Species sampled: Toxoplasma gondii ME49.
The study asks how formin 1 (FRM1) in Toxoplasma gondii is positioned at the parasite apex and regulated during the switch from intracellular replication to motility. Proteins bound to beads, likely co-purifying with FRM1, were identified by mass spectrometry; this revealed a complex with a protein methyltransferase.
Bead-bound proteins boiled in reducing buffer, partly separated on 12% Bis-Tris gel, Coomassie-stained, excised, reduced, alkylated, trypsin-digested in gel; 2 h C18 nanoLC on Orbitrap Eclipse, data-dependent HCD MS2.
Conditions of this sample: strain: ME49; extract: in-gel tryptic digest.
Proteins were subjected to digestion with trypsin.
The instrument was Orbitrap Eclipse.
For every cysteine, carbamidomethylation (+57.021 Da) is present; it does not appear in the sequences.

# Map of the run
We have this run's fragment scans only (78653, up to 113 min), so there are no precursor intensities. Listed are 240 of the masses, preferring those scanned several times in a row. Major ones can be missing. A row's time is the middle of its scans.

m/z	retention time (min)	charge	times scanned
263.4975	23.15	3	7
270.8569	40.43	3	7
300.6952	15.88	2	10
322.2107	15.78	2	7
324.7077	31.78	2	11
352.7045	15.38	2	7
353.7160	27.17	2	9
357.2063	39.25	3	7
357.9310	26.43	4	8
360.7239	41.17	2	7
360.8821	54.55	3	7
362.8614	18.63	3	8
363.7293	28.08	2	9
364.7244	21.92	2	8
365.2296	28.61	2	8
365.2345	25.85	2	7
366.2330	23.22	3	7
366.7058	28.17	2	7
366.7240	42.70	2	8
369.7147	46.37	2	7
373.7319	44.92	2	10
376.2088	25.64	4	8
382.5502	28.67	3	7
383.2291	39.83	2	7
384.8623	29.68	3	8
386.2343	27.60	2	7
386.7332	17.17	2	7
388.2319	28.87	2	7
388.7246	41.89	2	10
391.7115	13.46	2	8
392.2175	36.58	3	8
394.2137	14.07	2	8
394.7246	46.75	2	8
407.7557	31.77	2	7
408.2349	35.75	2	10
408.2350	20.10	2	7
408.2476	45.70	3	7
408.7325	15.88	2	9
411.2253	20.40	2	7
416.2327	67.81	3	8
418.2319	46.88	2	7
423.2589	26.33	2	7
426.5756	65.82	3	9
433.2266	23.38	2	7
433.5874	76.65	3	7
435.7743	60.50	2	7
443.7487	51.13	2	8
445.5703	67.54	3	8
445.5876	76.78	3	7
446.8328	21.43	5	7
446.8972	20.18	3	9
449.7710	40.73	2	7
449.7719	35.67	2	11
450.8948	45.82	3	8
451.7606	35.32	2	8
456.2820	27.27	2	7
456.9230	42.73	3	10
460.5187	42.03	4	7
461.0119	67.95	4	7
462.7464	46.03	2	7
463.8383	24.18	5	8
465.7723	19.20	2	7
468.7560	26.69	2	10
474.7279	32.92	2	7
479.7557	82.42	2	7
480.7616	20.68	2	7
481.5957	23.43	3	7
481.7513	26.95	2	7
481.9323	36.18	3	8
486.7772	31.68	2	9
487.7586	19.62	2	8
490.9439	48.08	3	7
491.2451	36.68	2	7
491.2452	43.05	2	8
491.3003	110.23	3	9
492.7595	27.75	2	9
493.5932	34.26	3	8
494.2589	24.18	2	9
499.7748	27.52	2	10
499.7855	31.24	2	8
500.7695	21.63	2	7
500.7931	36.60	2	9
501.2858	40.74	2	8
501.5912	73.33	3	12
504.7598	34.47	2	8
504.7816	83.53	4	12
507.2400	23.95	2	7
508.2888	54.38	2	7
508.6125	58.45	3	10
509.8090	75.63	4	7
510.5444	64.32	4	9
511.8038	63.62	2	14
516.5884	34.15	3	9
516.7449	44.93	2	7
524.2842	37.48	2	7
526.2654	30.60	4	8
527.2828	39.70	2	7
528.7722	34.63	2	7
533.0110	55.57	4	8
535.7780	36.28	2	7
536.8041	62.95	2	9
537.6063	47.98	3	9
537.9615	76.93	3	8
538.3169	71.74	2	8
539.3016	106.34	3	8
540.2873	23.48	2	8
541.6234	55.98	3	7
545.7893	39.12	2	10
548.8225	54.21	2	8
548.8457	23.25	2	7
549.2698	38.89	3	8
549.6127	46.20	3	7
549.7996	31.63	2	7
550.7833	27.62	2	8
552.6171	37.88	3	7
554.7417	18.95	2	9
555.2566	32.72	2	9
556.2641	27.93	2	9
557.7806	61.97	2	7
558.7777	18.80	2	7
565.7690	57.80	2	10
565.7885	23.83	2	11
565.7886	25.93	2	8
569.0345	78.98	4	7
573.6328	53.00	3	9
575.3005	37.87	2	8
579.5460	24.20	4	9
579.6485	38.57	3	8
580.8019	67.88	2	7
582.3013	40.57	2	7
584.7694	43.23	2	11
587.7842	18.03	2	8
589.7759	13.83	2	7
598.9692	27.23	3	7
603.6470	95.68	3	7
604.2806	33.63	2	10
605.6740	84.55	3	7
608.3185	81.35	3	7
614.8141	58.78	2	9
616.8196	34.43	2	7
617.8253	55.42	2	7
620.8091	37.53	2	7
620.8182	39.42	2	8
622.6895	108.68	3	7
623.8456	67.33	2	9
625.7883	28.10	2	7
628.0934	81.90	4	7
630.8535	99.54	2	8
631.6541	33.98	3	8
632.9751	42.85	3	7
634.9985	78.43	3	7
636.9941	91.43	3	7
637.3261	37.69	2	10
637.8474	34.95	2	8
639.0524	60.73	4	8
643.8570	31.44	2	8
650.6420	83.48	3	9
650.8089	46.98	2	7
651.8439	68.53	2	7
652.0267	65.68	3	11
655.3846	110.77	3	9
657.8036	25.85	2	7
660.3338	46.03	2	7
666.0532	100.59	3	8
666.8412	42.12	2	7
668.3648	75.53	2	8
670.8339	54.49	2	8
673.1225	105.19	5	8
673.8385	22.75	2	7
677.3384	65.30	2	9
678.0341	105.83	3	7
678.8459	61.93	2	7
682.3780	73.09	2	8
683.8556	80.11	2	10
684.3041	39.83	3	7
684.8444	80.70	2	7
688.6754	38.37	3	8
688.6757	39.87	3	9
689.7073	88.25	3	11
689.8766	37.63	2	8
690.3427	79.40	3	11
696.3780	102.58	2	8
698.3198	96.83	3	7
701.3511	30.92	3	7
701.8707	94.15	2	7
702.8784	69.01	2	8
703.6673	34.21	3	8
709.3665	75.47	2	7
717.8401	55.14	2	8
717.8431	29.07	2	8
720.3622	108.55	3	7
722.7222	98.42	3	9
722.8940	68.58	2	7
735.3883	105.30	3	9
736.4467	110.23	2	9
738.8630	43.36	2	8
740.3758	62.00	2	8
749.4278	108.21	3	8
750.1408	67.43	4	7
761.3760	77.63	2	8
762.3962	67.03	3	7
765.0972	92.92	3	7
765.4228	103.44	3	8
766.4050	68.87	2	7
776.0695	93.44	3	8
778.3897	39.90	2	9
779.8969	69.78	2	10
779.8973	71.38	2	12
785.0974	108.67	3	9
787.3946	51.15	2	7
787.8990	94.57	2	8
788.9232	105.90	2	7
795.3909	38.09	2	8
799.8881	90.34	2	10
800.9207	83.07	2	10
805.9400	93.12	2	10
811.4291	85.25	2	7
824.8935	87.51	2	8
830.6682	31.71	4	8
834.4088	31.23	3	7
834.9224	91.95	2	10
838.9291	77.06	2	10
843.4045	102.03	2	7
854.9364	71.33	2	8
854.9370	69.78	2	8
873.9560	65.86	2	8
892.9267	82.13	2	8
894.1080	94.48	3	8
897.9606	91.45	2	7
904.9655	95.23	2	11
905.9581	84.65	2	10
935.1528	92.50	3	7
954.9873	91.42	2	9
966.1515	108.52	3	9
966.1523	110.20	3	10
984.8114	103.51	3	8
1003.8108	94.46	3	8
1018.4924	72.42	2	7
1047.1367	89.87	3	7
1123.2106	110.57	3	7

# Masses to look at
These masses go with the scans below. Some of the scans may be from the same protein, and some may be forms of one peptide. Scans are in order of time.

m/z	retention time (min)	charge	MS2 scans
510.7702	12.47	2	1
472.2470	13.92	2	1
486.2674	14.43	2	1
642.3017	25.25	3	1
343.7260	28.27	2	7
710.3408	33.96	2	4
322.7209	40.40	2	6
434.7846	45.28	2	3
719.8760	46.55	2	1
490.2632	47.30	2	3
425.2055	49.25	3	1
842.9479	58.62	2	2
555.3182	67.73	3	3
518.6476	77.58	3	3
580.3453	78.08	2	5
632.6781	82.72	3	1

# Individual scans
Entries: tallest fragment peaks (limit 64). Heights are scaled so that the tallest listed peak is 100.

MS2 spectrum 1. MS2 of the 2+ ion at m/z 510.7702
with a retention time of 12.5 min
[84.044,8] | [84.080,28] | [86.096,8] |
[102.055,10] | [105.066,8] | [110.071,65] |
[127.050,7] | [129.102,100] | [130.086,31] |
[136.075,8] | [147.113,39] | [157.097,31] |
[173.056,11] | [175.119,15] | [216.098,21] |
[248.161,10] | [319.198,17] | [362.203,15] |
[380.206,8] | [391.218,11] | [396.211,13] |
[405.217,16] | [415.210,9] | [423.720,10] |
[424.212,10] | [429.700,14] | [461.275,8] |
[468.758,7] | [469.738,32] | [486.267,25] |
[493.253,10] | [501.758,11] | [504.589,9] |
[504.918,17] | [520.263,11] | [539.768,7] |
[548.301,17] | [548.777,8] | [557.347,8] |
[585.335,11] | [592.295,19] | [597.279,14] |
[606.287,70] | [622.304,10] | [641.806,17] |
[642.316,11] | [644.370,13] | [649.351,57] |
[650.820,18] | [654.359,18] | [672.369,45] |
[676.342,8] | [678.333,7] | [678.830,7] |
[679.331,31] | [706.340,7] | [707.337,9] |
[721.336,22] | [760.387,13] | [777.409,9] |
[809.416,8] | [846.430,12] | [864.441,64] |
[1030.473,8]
Best match: GVSQTSVGSAK
Conf.: 99%
From: Ribosomal RNA-processing protein 14/surfeit locus protein 6 C-terminal domain-containing protein (TGME49_316350, A0A125YJ32)
Peak assignments:
imm(Q-NH3) 84.044
imm(K-NH3) 84.080
a(2) 129.102
y(1)-NH3 130.086
y(1) 147.113
b(2) 157.097
GSA internal 216.098
y(4) 362.203
y(8)-H2O 2+ 380.206
y(9)-H2O 2+ 423.720
y(9)-NH3 2+ 424.212
y(5) 461.275
precursor-H2O 2+ 501.758
y(6) 548.301
y(7) 649.351
y(8)-NH3 760.387
y(8) 777.409
y(9)-H2O 846.430
y(9) 864.441

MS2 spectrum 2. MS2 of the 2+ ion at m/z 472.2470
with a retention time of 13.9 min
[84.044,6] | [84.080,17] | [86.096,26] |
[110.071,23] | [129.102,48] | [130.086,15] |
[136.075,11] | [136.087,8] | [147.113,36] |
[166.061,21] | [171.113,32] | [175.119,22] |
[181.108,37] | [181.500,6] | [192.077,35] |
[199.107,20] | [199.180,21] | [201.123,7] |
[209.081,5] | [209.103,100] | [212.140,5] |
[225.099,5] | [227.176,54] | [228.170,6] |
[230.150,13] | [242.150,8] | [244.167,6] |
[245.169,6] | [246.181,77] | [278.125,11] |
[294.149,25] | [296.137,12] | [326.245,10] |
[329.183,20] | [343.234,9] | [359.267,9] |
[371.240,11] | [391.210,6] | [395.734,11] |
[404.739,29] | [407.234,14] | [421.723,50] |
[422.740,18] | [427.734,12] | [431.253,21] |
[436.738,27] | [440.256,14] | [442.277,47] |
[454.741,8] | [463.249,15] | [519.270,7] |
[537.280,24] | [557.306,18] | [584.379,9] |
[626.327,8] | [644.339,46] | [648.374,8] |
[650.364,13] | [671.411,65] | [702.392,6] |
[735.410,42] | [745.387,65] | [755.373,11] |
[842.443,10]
Best match: TPTSDAPVR
Conf.: 99%
From: Ribosomal RNA-processing protein 14/surfeit locus protein 6 C-terminal domain-containing protein (TGME49_316350, A0A125YJ32)
Peak assignments:
a(2) 171.113
y(1) 175.119
b(2) 199.107
y(3) 371.240
y(8) 2+ 421.723
y(4) 442.277
precursor-H2O 2+ 463.249
y(5) 557.306
y(6)-H2O 626.327
y(6) 644.339
y(7) 745.387
y(8) 842.443

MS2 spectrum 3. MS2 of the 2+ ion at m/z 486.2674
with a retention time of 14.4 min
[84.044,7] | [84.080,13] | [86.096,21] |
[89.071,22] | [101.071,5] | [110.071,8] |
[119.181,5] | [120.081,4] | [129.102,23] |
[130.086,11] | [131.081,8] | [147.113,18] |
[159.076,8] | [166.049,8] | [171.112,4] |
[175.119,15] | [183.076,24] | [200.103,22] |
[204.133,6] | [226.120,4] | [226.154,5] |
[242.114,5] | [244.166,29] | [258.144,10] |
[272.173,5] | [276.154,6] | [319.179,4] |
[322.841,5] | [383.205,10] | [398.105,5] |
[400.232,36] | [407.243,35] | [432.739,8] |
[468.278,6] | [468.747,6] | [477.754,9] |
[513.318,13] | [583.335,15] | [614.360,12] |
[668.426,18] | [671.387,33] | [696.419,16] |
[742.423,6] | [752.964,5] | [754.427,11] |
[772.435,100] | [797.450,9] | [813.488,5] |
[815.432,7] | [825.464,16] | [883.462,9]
Best match: AQTGTLPQR
Conf.: 99%
From: RNA binding protein, putative (TGME49_203540, S8GNG2)
Peak assignments:
imm(Q-NH3) 84.044
imm(L/I) 86.096
imm(Q) 101.071
TG-CO internal 131.081
TG internal 159.076
y(1) 175.119
b(2)-NH3 183.076
b(2) 200.103
PQ internal 226.120
y(3)-NH3 383.205
y(3) 400.232
precursor-NH3 2+ 477.754
y(4) 513.318
y(5) 614.360
y(6) 671.387
y(7)-H2O 754.427
y(7) 772.435
y(8)-NH3 883.462

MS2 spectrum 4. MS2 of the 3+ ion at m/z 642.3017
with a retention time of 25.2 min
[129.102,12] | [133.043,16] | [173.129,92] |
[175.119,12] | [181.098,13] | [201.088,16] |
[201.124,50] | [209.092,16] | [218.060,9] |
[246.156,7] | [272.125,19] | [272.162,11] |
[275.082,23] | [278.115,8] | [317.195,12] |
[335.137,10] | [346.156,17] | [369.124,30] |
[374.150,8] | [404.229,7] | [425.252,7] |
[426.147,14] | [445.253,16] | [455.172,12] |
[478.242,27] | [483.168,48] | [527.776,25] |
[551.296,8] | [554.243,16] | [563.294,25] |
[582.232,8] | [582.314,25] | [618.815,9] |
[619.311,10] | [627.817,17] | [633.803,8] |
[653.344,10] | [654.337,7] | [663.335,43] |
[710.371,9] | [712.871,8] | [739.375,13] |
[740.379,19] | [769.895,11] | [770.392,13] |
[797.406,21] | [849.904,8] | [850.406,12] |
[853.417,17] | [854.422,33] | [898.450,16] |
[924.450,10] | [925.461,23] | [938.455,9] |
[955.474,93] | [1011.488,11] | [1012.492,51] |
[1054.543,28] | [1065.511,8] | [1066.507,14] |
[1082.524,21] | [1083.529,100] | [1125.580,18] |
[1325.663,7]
Best match: EPCGGVAEAVGTSQHQAAR
Conf.: 99%
From: Ribosomal RNA-processing protein 14/surfeit locus protein 6 C-terminal domain-containing protein (TGME49_316350, A0A125YJ32)
Peak assignments:
imm(C(cam)) 133.043
y(1) 175.119
AE internal 201.088
b(2)-H2O 209.092
CG internal 218.060
y(2) 246.156
AEA internal 272.125
CGG internal 275.082
y(3) 317.195
b(3)-H2O 369.124
CGGV internal 374.150
b(4)-H2O 426.147
y(4) 445.253
y(9) 2+ 478.242
b(5)-H2O 483.168
y(10) 2+ 527.776
y(11) 2+ 563.294
b(6)-H2O 582.232
y(5) 582.314
y(12)-H2O 2+ 618.815
y(12)-H2O 2+ isotope 619.311
y(12) 2+ 627.817
y(13) 2+ 663.335
y(6) 710.371
y(14) 2+ 712.871
y(16) 2+ 769.895
y(16) 2+ isotope 770.392
y(7) 797.406
y(17) 2+ 849.904
y(17) 2+ isotope 850.406
y(8) 898.450
y(9)-NH3 938.455
y(9) 955.474
y(10) 1054.543
y(11) 1125.580
y(13) 1325.663
Probable second peptide in the scan: TVASANSTFSAAR, 2+, precursor 641.82. Ions: b(2) 201.124, b(3) 272.162, y(4) 404.229, y(5) 551.296, y(7) 739.375, y(8) 853.417, y(10) 1011.488, y(11) 1082.524

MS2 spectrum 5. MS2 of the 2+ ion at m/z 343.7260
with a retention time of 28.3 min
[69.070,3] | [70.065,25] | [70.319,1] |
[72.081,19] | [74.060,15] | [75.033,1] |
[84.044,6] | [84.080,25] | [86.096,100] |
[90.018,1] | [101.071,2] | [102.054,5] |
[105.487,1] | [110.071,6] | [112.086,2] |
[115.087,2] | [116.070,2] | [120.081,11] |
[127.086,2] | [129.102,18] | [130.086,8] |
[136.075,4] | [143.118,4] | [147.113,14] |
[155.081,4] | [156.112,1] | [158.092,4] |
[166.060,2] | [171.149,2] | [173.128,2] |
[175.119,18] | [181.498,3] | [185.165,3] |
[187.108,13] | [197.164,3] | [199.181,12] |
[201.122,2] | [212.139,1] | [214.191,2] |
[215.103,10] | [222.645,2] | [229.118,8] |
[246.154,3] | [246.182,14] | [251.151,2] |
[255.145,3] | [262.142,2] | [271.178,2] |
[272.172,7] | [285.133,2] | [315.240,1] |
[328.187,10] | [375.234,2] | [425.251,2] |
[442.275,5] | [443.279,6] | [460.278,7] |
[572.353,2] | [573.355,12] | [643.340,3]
Best match: none found

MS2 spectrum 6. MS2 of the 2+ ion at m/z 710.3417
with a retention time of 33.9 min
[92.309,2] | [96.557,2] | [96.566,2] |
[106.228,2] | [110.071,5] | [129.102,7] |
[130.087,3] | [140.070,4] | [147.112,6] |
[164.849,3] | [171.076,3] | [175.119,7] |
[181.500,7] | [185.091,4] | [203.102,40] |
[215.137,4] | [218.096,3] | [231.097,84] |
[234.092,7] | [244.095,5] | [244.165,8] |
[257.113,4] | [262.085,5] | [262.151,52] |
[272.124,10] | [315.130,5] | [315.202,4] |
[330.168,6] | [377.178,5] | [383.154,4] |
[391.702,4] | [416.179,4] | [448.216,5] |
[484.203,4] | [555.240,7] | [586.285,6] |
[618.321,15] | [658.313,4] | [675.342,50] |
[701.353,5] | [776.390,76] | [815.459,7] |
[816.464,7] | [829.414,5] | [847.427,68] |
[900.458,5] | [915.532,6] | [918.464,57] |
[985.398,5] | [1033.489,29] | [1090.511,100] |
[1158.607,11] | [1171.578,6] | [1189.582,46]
Best match: TEVGDAATGGLADSR
Conf.: 99%
From: Ribosomal RNA-processing protein 14/surfeit locus protein 6 C-terminal domain-containing protein (TGME49_316350, A0A125YJ32)
Peak assignments:
y(1) 175.119
a(2) 203.102
b(2) 231.097
GDA internal 244.095
y(2) 262.151
VGD internal 272.124
GDAA internal 315.130
b(3) 330.168
y(3) 377.178
y(4) 448.216
b(5)-H2O 484.203
b(6)-H2O 555.240
y(13)-H2O 2+ 586.285
y(6) 618.321
y(7)-NH3 658.313
y(7) 675.342
y(8) 776.390
y(9)-H2O 829.414
y(9) 847.427
y(10)-H2O 900.458
y(10) 918.464
y(11) 1033.489
y(12) 1090.511
y(13)-H2O 1171.578
y(13) 1189.582

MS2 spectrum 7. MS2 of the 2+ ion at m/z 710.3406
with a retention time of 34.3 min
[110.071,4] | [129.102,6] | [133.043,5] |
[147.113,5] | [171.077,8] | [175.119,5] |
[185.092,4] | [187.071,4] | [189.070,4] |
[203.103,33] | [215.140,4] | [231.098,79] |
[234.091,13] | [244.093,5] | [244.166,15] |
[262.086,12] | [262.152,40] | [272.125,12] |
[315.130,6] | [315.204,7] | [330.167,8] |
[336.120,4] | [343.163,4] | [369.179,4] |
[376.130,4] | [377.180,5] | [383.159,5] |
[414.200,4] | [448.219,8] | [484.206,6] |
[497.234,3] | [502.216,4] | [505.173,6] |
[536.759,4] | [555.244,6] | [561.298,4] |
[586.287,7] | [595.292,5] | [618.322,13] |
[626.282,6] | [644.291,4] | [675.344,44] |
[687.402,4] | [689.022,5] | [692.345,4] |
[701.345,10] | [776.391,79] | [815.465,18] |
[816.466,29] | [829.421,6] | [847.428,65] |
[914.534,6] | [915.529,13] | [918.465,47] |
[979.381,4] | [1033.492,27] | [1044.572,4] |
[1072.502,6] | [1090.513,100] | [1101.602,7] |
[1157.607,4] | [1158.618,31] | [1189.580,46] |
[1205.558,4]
Same precursor as scan 6 and at about the same time. Shared peaks include that scan's y(6), y(7), y(8), y(9), y(10), y(11), y(12) and y(13).
Best match: TEVGDAATGGLADSR
Conf.: 99%
From: Ribosomal RNA-processing protein 14/surfeit locus protein 6 C-terminal domain-containing protein (TGME49_316350, A0A125YJ32)
Peak assignments:
y(1) 175.119
DA internal 187.071
a(2) 203.103
b(2) 231.098
GDA internal 244.093
y(2) 262.152
VGD internal 272.125
GDAA internal 315.130
b(3) 330.167
VGDA internal 343.163
b(4)-H2O 369.179
y(3) 377.180
y(4) 448.219
b(5)-H2O 484.206
b(5) 502.216
y(12)-H2O 2+ 536.759
b(6)-H2O 555.244
y(5) 561.298
y(13)-H2O 2+ 586.287
y(13) 2+ 595.292
y(6) 618.322
b(7)-H2O 626.282
b(7) 644.291
y(7) 675.344
y(8) 776.391
y(9)-H2O 829.421
y(9) 847.428
y(10) 918.465
y(11) 1033.492
y(12)-H2O 1072.502
y(12) 1090.513
y(13) 1189.580

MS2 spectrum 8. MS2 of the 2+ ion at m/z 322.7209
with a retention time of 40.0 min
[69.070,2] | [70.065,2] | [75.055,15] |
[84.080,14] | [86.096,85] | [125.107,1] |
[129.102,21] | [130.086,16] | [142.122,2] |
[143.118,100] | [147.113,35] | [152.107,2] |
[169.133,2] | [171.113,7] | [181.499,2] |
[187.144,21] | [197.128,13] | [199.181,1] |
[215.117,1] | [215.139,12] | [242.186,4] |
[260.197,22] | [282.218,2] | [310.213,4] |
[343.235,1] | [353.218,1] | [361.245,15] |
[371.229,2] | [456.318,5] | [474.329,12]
Best match: unassigned

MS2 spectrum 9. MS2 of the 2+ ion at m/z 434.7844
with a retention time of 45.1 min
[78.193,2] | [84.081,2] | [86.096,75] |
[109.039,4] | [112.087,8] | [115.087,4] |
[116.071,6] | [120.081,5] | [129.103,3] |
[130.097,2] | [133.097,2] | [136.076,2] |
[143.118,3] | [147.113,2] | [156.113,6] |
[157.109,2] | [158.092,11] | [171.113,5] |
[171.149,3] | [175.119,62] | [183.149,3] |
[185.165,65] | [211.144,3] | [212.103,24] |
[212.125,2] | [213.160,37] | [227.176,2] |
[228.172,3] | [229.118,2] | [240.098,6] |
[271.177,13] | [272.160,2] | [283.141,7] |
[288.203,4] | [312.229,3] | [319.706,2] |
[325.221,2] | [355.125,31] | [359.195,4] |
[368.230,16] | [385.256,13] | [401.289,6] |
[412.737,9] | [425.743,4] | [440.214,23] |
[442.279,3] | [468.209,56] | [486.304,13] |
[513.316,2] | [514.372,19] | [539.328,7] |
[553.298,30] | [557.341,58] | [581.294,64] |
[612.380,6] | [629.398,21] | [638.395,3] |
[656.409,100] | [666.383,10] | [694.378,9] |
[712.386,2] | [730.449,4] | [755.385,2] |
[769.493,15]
Best match: VLVATPLR
Conf.: 99%
From: Ribosomal RNA-processing protein 14/surfeit locus protein 6 C-terminal domain-containing protein (TGME49_316350, A0A125YJ32)
Peak assignments:
imm(L/I) 86.096
imm(R-NH3) 112.087
VA-CO internal 143.118
y(1)-H2O 157.109
y(1)-NH3 158.092
VA internal 171.113
y(1) 175.119
PL-CO internal 183.149
a(2) 185.165
PL internal 211.144
b(2) 213.160
y(2)-NH3 271.177
VAT internal 272.160
y(2) 288.203
b(3) 312.229
y(6)-H2O 2+ 319.706
y(3)-NH3 368.230
y(3) 385.256
y(4) 486.304
y(5)-H2O 539.328
y(5) 557.341
y(6)-H2O 638.395
y(6) 656.409
y(7) 769.493

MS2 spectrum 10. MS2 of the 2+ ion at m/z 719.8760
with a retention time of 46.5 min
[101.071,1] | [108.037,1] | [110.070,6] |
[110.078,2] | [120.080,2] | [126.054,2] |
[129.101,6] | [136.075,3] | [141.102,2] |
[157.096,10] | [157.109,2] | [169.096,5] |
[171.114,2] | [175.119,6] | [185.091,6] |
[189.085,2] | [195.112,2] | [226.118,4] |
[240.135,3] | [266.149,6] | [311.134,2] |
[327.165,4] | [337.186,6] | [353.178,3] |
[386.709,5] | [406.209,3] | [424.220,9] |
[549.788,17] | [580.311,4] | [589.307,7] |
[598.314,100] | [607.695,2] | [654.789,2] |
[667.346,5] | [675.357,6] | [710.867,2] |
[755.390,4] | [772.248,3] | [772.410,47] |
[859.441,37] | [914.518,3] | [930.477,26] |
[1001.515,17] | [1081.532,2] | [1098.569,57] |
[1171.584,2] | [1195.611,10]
Best match: GVSPPAASPPFQQR
Conf.: 99%
From: Uncharacterized protein (TGME49_217000, A0A125YLH8)
Peak assignments:
imm(Q) 101.071
imm(F) 120.080
a(2) 129.101
PA-CO internal 141.102
b(2) 157.096
y(1)-H2O 157.109
PA internal 169.096
y(1) 175.119
SP internal 185.091
PP internal 195.112
b(3)-H2O 226.118
PAA internal 240.135
PPA internal 266.149
PAAS internal 327.165
PPAA internal 337.186
PPAAS internal 424.220
y(10) 2+ 549.788
b(7) 580.311
y(11)-H2O 2+ 589.307
y(11) 2+ 598.314
b(8) 667.346
y(5) 675.357
precursor-H2O 2+ 710.867
y(6)-NH3 755.390
y(6) 772.410
y(7) 859.441
y(8) 930.477
y(9) 1001.515
y(10)-NH3 1081.532
y(10) 1098.569
y(11) 1195.611

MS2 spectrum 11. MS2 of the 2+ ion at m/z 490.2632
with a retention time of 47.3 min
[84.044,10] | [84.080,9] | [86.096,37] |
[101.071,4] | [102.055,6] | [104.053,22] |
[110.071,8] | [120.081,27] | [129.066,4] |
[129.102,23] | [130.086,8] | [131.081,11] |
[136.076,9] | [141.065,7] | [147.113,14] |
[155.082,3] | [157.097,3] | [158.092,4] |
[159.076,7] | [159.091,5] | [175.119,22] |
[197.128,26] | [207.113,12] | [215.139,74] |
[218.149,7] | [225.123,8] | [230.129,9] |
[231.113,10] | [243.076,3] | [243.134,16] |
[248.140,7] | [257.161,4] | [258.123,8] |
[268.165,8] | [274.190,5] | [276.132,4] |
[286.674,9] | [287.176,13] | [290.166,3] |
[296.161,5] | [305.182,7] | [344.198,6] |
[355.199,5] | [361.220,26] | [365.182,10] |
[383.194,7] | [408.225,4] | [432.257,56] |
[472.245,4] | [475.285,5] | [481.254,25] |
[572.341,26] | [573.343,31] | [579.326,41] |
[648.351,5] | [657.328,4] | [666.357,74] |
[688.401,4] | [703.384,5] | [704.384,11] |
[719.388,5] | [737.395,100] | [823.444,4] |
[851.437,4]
Best match: ELASFASVR
Conf.: 99%
From: Uncharacterized protein (TGME49_217000, A0A125YLH8)
Peak assignments:
imm(E-H2O) 84.044
imm(L/I) 86.096
a(1) 102.055
imm(F) 120.081
AS-CO internal 131.081
AS-H2O internal 141.065
y(1)-NH3 158.092
AS internal 159.076
y(1) 175.119
a(2) 215.139
b(2)-H2O 225.123
b(2) 243.134
y(2)-NH3 257.161
y(2) 274.190
y(5) 2+ 290.166
b(3)-H2O 296.161
y(3) 361.220
b(4)-H2O 383.194
y(4) 432.257
precursor-H2O 2+ 481.254
y(5) 579.326
y(6)-H2O 648.351
y(6) 666.357
y(7)-H2O 719.388
y(7) 737.395
Probable second peptide in the scan: QFMPGLSAK, 2+, precursor 489.76. Ions: y(1) 147.113, y(2) 218.149, b(2) 276.132, y(3) 305.182, y(5) 475.285, y(6) 572.341, y(7) 703.384

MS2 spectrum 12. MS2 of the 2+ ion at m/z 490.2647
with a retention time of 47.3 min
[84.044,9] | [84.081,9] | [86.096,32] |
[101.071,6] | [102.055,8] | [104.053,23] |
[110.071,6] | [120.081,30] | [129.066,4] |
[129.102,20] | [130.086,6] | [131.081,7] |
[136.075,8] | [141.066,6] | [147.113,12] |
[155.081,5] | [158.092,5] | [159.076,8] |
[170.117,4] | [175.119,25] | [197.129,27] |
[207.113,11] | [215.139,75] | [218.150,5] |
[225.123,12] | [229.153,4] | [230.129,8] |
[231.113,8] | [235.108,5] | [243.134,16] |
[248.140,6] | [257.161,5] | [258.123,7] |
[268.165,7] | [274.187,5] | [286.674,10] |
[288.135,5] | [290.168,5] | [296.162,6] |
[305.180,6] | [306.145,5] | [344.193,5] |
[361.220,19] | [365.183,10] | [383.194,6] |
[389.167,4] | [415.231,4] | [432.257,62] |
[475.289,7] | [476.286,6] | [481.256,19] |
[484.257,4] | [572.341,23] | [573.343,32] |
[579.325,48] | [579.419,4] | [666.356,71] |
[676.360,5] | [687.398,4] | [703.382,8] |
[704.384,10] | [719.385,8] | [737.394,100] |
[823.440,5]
Same precursor as scan 11 and at about the same time. The peaks in common include that scan's y(1), y(2), y(3), y(4), y(5), y(5) 2+, y(6) and y(7).
Best match: ELASFASVR
Conf.: 99%
From: Uncharacterized protein (TGME49_217000, A0A125YLH8)
Peak assignments:
imm(E-H2O) 84.044
imm(L/I) 86.096
a(1) 102.055
imm(F) 120.081
AS-CO internal 131.081
AS-H2O internal 141.066
y(1)-NH3 158.092
AS internal 159.076
y(1) 175.119
SF-CO internal 207.113
a(2) 215.139
b(2)-H2O 225.123
SF internal 235.108
b(2) 243.134
y(2)-NH3 257.161
y(2) 274.187
ASF-H2O internal 288.135
y(5) 2+ 290.168
b(3)-H2O 296.162
ASF internal 306.145
y(3)-NH3 344.193
y(3) 361.220
b(4)-H2O 383.194
y(4)-NH3 415.231
y(4) 432.257
precursor-H2O 2+ 481.256
y(5) 579.325
y(6) 666.356
y(7)-H2O 719.385
y(7) 737.394
Probable second peptide in the scan: QFMPGLSAK, 2+, precursor 489.76. Ions: y(1) 147.113, y(2) 218.150, y(3) 305.180, y(5) 475.289, y(6) 572.341, y(7) 703.382

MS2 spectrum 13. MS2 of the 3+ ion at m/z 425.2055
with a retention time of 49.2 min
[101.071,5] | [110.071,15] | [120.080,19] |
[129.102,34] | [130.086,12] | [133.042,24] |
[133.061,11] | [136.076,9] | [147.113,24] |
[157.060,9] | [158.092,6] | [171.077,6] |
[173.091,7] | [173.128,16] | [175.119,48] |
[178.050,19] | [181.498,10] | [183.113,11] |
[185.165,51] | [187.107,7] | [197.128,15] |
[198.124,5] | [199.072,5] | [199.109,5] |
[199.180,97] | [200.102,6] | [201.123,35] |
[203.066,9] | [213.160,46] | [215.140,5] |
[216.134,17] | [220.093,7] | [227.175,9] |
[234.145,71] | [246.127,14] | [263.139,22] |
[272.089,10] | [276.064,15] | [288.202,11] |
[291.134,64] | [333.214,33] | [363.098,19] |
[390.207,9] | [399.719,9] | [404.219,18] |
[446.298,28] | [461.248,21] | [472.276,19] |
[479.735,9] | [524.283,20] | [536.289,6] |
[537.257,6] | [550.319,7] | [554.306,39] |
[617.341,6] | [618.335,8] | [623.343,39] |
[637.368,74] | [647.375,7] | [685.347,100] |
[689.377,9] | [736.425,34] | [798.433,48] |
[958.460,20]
Best match: LSDCLMEHLR
Conf.: 99%
From: Uncharacterized protein (TGME49_217000, A0A125YLH8)
Peak assignments:
imm(H) 110.071
imm(C(cam)) 133.042
y(1)-NH3 158.092
a(2) 173.128
y(1) 175.119
b(2)-H2O 183.113
b(2) 201.123
y(2) 288.202
SDC internal 363.098
y(6) 2+ 399.719
y(7) 2+ 479.735
y(4)-H2O 536.289
y(4) 554.306
y(5) 685.347
y(6) 798.433
y(7) 958.460

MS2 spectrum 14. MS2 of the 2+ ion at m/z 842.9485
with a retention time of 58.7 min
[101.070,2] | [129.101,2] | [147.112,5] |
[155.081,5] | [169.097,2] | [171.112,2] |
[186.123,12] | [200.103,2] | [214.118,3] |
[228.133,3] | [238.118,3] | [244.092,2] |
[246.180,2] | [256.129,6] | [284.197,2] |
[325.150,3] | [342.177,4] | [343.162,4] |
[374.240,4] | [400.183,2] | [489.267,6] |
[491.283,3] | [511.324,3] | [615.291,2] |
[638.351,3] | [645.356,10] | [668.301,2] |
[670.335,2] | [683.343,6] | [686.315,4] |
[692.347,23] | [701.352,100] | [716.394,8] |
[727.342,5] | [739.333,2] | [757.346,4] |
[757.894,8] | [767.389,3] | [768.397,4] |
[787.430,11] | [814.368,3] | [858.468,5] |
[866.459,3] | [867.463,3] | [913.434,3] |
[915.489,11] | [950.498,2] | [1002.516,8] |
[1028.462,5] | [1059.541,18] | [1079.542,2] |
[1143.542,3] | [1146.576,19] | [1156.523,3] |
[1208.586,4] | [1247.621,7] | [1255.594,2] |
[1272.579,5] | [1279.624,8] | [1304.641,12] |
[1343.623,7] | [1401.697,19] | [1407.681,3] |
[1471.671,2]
Best match: LGLPGTSGSGAAAGVDQVK
Conf.: 99%
From: RNA binding protein, putative (TGME49_203540, S8GNG2)
Peak assignments:
imm(Q) 101.070
y(1)-H2O 129.101
y(1) 147.112
PG internal 155.081
b(2) 171.112
GAA internal 200.103
AAA internal 214.118
QV internal 228.133
PGT-H2O internal 238.118
DQ internal 244.092
y(2) 246.180
PGT internal 256.129
b(3) 284.197
VDQ internal 343.162
y(3) 374.240
GVDQ internal 400.183
y(4) 489.267
y(6) 645.356
y(16)-H2O 2+ 692.347
y(16) 2+ 701.352
y(7) 716.394
y(17) 2+ 757.894
y(8) 787.430
y(9) 858.468
y(10) 915.489
y(11) 1002.516
y(12) 1059.541
b(14)-H2O 1079.542
y(13) 1146.576
y(14) 1247.621
y(15) 1304.641
y(16) 1401.697

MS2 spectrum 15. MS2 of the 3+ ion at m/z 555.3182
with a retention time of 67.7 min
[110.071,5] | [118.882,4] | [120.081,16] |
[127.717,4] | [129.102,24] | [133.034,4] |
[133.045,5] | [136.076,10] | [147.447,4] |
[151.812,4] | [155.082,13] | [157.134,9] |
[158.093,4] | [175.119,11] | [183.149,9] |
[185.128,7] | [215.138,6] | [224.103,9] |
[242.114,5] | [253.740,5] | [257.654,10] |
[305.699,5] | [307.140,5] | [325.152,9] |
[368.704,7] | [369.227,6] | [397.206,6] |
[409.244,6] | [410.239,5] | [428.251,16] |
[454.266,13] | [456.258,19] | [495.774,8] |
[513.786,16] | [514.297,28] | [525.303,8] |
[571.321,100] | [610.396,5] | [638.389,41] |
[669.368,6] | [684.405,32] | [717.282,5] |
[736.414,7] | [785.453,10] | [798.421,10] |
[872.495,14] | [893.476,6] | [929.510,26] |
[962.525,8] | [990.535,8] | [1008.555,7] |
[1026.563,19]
Best match: ALKDPLPGSTLGPLER
Conf.: 99%
From: Uncharacterized protein (TGME49_217000, A0A125YLH8)
Peak assignments:
PG internal 155.082
a(2) 157.134
y(1)-NH3 158.093
y(1) 175.119
b(2) 185.128
TL internal 215.138
PGS-H2O internal 224.103
PGS internal 242.114
y(4) 2+ 257.654
b(4)-H2O 410.239
b(4) 428.251
LKDP internal 454.266
y(9)-H2O 2+ 456.258
y(10) 2+ 513.786
y(4) 514.297
b(5) 525.303
y(5) 571.321
a(6) 610.396
b(6) 638.389
y(6) 684.405
b(15)-H2O 2+ 736.414
y(7) 785.453
y(8) 872.495
y(9) 929.510
b(10)-H2O 962.525
y(10)-H2O 1008.555
y(10) 1026.563

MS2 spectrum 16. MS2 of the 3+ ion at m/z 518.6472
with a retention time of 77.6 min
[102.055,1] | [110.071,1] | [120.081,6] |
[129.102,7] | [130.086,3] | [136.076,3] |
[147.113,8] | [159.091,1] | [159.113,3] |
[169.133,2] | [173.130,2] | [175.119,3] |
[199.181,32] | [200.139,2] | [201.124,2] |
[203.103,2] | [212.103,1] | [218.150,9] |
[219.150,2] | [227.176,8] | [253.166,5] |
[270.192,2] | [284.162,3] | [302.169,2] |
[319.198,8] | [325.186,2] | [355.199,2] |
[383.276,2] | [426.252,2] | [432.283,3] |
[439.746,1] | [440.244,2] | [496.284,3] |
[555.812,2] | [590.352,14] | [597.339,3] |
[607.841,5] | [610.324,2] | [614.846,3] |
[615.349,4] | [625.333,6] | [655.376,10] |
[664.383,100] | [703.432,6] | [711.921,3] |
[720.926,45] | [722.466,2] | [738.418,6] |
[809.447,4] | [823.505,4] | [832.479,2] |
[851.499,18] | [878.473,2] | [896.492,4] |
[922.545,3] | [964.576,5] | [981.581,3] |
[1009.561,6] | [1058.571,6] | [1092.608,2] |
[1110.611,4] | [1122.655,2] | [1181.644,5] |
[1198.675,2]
Best match: LLLRPEELASLTAK
Conf.: 99%
From: Uncharacterized protein (TGME49_217000, A0A125YLH8)
Peak assignments:
imm(E) 102.055
y(1)-H2O 129.102
y(1)-NH3 130.086
y(1) 147.113
a(2) 199.181
y(2)-H2O 200.139
y(2)-NH3 201.124
y(2) 218.150
b(2) 227.176
LR internal 270.192
y(3)-NH3 302.169
y(3) 319.198
LLR internal 383.276
b(7) 2+ 426.252
y(4) 432.283
y(6) 590.352
y(11) 2+ 607.841
y(12)-H2O 2+ 655.376
y(12) 2+ 664.383
y(7) 703.432
y(13)-H2O 2+ 711.921
y(13) 2+ 720.926
a(7) 823.505
y(8) 832.479
b(7) 851.499
b(8) 964.576
y(10) 1058.571
b(10) 1122.655

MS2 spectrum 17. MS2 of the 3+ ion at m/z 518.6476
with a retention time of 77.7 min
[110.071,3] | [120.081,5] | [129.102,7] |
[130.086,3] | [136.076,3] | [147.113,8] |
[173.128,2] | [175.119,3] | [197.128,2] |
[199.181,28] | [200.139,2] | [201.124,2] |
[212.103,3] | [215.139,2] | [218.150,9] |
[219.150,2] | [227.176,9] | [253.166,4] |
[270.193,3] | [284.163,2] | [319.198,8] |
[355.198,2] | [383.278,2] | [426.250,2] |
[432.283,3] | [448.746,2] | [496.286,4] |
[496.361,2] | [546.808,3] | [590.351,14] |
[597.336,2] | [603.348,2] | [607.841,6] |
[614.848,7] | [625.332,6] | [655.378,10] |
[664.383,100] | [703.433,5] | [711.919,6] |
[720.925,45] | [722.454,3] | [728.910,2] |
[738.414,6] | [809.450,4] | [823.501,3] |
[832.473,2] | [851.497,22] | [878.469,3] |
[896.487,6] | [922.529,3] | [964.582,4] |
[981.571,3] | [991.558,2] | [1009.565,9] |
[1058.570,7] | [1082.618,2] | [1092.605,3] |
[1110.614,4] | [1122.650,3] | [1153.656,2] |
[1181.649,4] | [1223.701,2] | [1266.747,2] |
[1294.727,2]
The same precursor as scan 16 and at about the same time. Recurring here: that scan's y(4), y(6), y(7), y(8), y(10), y(11) 2+, y(12) 2+ and y(13) 2+.
Best match: LLLRPEELASLTAK
Conf.: 99%
From: Uncharacterized protein (TGME49_217000, A0A125YLH8)
Peak assignments:
y(1)-H2O 129.102
y(1)-NH3 130.086
y(1) 147.113
LT-H2O internal 197.128
a(2) 199.181
y(2)-H2O 200.139
y(2)-NH3 201.124
LT internal 215.139
y(2) 218.150
b(2) 227.176
LR internal 270.193
y(3) 319.198
LLR internal 383.278
b(7) 2+ 426.250
y(4) 432.283
LRPE internal 496.286
b(4) 496.361
y(6) 590.351
y(11) 2+ 607.841
y(12)-H2O 2+ 655.378
y(12) 2+ 664.383
y(7) 703.433
y(13)-H2O 2+ 711.919
y(13) 2+ 720.925
b(6) 722.454
a(7) 823.501
y(8) 832.473
b(7) 851.497
b(8) 964.582
y(10) 1058.570
b(10) 1122.650

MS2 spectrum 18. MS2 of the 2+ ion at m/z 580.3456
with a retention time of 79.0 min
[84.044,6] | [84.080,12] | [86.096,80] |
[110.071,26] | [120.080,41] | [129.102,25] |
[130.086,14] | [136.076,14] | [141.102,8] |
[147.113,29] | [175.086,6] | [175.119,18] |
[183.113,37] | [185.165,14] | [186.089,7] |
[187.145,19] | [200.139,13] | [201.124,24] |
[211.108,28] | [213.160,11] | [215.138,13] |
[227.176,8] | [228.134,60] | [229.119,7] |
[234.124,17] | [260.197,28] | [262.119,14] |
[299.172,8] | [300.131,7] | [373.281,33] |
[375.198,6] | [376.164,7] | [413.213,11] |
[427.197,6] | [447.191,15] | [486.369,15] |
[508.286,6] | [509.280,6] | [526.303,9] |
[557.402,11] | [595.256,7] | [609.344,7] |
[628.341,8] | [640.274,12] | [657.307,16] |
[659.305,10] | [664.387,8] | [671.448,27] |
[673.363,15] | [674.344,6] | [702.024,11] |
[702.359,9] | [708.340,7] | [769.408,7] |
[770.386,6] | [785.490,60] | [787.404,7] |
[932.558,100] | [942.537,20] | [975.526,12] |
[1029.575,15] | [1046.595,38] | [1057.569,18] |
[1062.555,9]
Best match: LNFNNALLLK
Conf.: 99%
From: Uncharacterized protein (TGME49_217000, A0A125YLH8)
Peak assignments:
imm(K-NH3) 84.080
imm(L/I) 86.096
imm(F) 120.080
y(1)-H2O 129.102
y(1)-NH3 130.086
y(1) 147.113
NA internal 186.089
a(2) 200.139
b(2)-NH3 211.108
LL internal 227.176
b(2) 228.134
NF-CO internal 234.124
y(2) 260.197
NF internal 262.119
NAL internal 299.172
NNA internal 300.131
y(3) 373.281
b(3) 375.198
NFN internal 376.164
NNAL internal 413.213
y(4) 486.369
y(5) 557.402
b(6)-NH3 657.307
y(6) 671.448
b(7)-H2O 769.408
b(7)-NH3 770.386
y(7) 785.490
b(7) 787.404
y(8) 932.558
y(9)-NH3 1029.575
y(9) 1046.595

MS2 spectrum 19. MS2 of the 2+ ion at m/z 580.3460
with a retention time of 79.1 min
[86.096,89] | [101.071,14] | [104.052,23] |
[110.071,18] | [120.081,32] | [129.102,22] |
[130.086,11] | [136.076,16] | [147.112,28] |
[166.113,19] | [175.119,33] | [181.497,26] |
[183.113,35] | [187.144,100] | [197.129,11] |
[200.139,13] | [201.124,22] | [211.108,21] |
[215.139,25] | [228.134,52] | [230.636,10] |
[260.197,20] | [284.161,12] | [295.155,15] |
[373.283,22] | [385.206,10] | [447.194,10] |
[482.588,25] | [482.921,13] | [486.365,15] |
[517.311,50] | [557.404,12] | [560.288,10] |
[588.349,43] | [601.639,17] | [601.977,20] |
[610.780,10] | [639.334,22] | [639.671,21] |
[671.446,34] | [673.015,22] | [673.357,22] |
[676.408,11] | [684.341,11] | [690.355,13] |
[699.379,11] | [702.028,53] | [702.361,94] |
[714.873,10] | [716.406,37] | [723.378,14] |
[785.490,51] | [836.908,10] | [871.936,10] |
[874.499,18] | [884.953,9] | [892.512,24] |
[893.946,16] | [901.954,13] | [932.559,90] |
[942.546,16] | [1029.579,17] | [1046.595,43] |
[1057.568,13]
The same precursor as scan 18 and at about the same time. Shared peaks include that scan's y(2), y(3), y(4), y(5), y(6), y(7), y(8) and y(9).
Best match: LNFNNALLLK
Conf.: 99%
From: Uncharacterized protein (TGME49_217000, A0A125YLH8)
Peak assignments:
imm(L/I) 86.096
imm(F) 120.081
y(1)-H2O 129.102
y(1)-NH3 130.086
y(1) 147.112
a(2) 200.139
b(2)-NH3 211.108
b(2) 228.134
y(2) 260.197
y(3) 373.283
y(4) 486.365
y(5) 557.404
y(6) 671.446
y(7) 785.490
y(8) 932.559
y(9)-NH3 1029.579
y(9) 1046.595

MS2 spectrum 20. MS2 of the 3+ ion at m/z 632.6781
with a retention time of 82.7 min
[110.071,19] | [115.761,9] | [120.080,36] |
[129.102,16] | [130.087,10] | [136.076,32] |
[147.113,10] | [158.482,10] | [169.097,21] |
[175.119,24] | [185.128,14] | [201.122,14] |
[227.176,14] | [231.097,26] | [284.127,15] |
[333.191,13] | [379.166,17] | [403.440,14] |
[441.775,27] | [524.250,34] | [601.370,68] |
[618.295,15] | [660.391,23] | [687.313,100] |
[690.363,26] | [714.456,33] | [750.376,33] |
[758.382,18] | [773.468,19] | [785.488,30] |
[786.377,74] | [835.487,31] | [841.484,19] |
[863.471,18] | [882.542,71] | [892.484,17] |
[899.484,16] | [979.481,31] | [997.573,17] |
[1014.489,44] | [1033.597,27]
Best match: HLDSAYVLDPALGGLQVK
Conf.: 99%
From: RNA binding protein, putative (TGME49_203540, S8GNG2)
Peak assignments:
imm(H) 110.071
y(1)-H2O 129.102
y(1)-NH3 130.087
imm(Y) 136.076
y(1) 147.113
PA internal 169.097
AL internal 185.128
DPA internal 284.127
y(9) 2+ 441.775
b(5) 524.250
y(6) 601.370
b(6) 687.313
y(7) 714.456
a(7) 758.382
y(8) 785.488
b(7) 786.377
y(9) 882.542
y(10) 997.573
b(9) 1014.489

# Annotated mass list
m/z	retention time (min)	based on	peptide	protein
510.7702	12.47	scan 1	GVSQTSVGSAK	Ribosomal RNA-processing protein 14/surfeit locus protein 6 C-terminal domain-containing protein (A0A125YJ32)
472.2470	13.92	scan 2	TPTSDAPVR	Ribosomal RNA-processing protein 14/surfeit locus protein 6 C-terminal domain-containing protein (A0A125YJ32)
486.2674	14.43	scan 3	AQTGTLPQR	RNA binding protein, putative (S8GNG2)
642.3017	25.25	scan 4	EPCGGVAEAVGTSQHQAAR	Ribosomal RNA-processing protein 14/surfeit locus protein 6 C-terminal domain-containing protein (A0A125YJ32)
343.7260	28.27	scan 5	unknown	-
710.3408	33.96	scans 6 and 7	TEVGDAATGGLADSR	Ribosomal RNA-processing protein 14/surfeit locus protein 6 C-terminal domain-containing protein (A0A125YJ32)
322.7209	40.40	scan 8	unknown	-
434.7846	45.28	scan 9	VLVATPLR	Ribosomal RNA-processing protein 14/surfeit locus protein 6 C-terminal domain-containing protein (A0A125YJ32)
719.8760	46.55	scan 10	GVSPPAASPPFQQR	Uncharacterized protein (A0A125YLH8)
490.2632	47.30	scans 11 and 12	ELASFASVR	Uncharacterized protein (A0A125YLH8)
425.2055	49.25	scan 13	LSDCLMEHLR	Uncharacterized protein (A0A125YLH8)
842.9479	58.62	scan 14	LGLPGTSGSGAAAGVDQVK	RNA binding protein, putative (S8GNG2)
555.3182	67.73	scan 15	ALKDPLPGSTLGPLER	Uncharacterized protein (A0A125YLH8)
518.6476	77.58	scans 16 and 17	LLLRPEELASLTAK	Uncharacterized protein (A0A125YLH8)
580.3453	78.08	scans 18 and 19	LNFNNALLLK	Uncharacterized protein (A0A125YLH8)
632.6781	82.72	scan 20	HLDSAYVLDPALGGLQVK	RNA binding protein, putative (S8GNG2)

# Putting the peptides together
- Scans 1, 2, 4, 6, 7 and 9: 5 peptides of Ribosomal RNA-processing protein 14/surfeit locus protein 6 C-terminal domain-containing protein (TGME49_316350, A0A125YJ32). These scans cover residues 5-13, 37-55, 126-133 and 165-190 of its 391 residues.
- Scans 3, 14 and 20: 3 peptides of RNA binding protein, putative (TGME49_203540, S8GNG2). These scans cover residues 160-177, 186-204 and 762-770 of its 1127 residues.
- Scans 10, 11, 12, 13, 15, 16, 17, 18 and 19: 6 peptides of Uncharacterized protein (TGME49_217000, A0A125YLH8). These scans cover residues 288-301, 472-487, 505-514, 545-553, 599-612 and 624-633 of its 696 residues.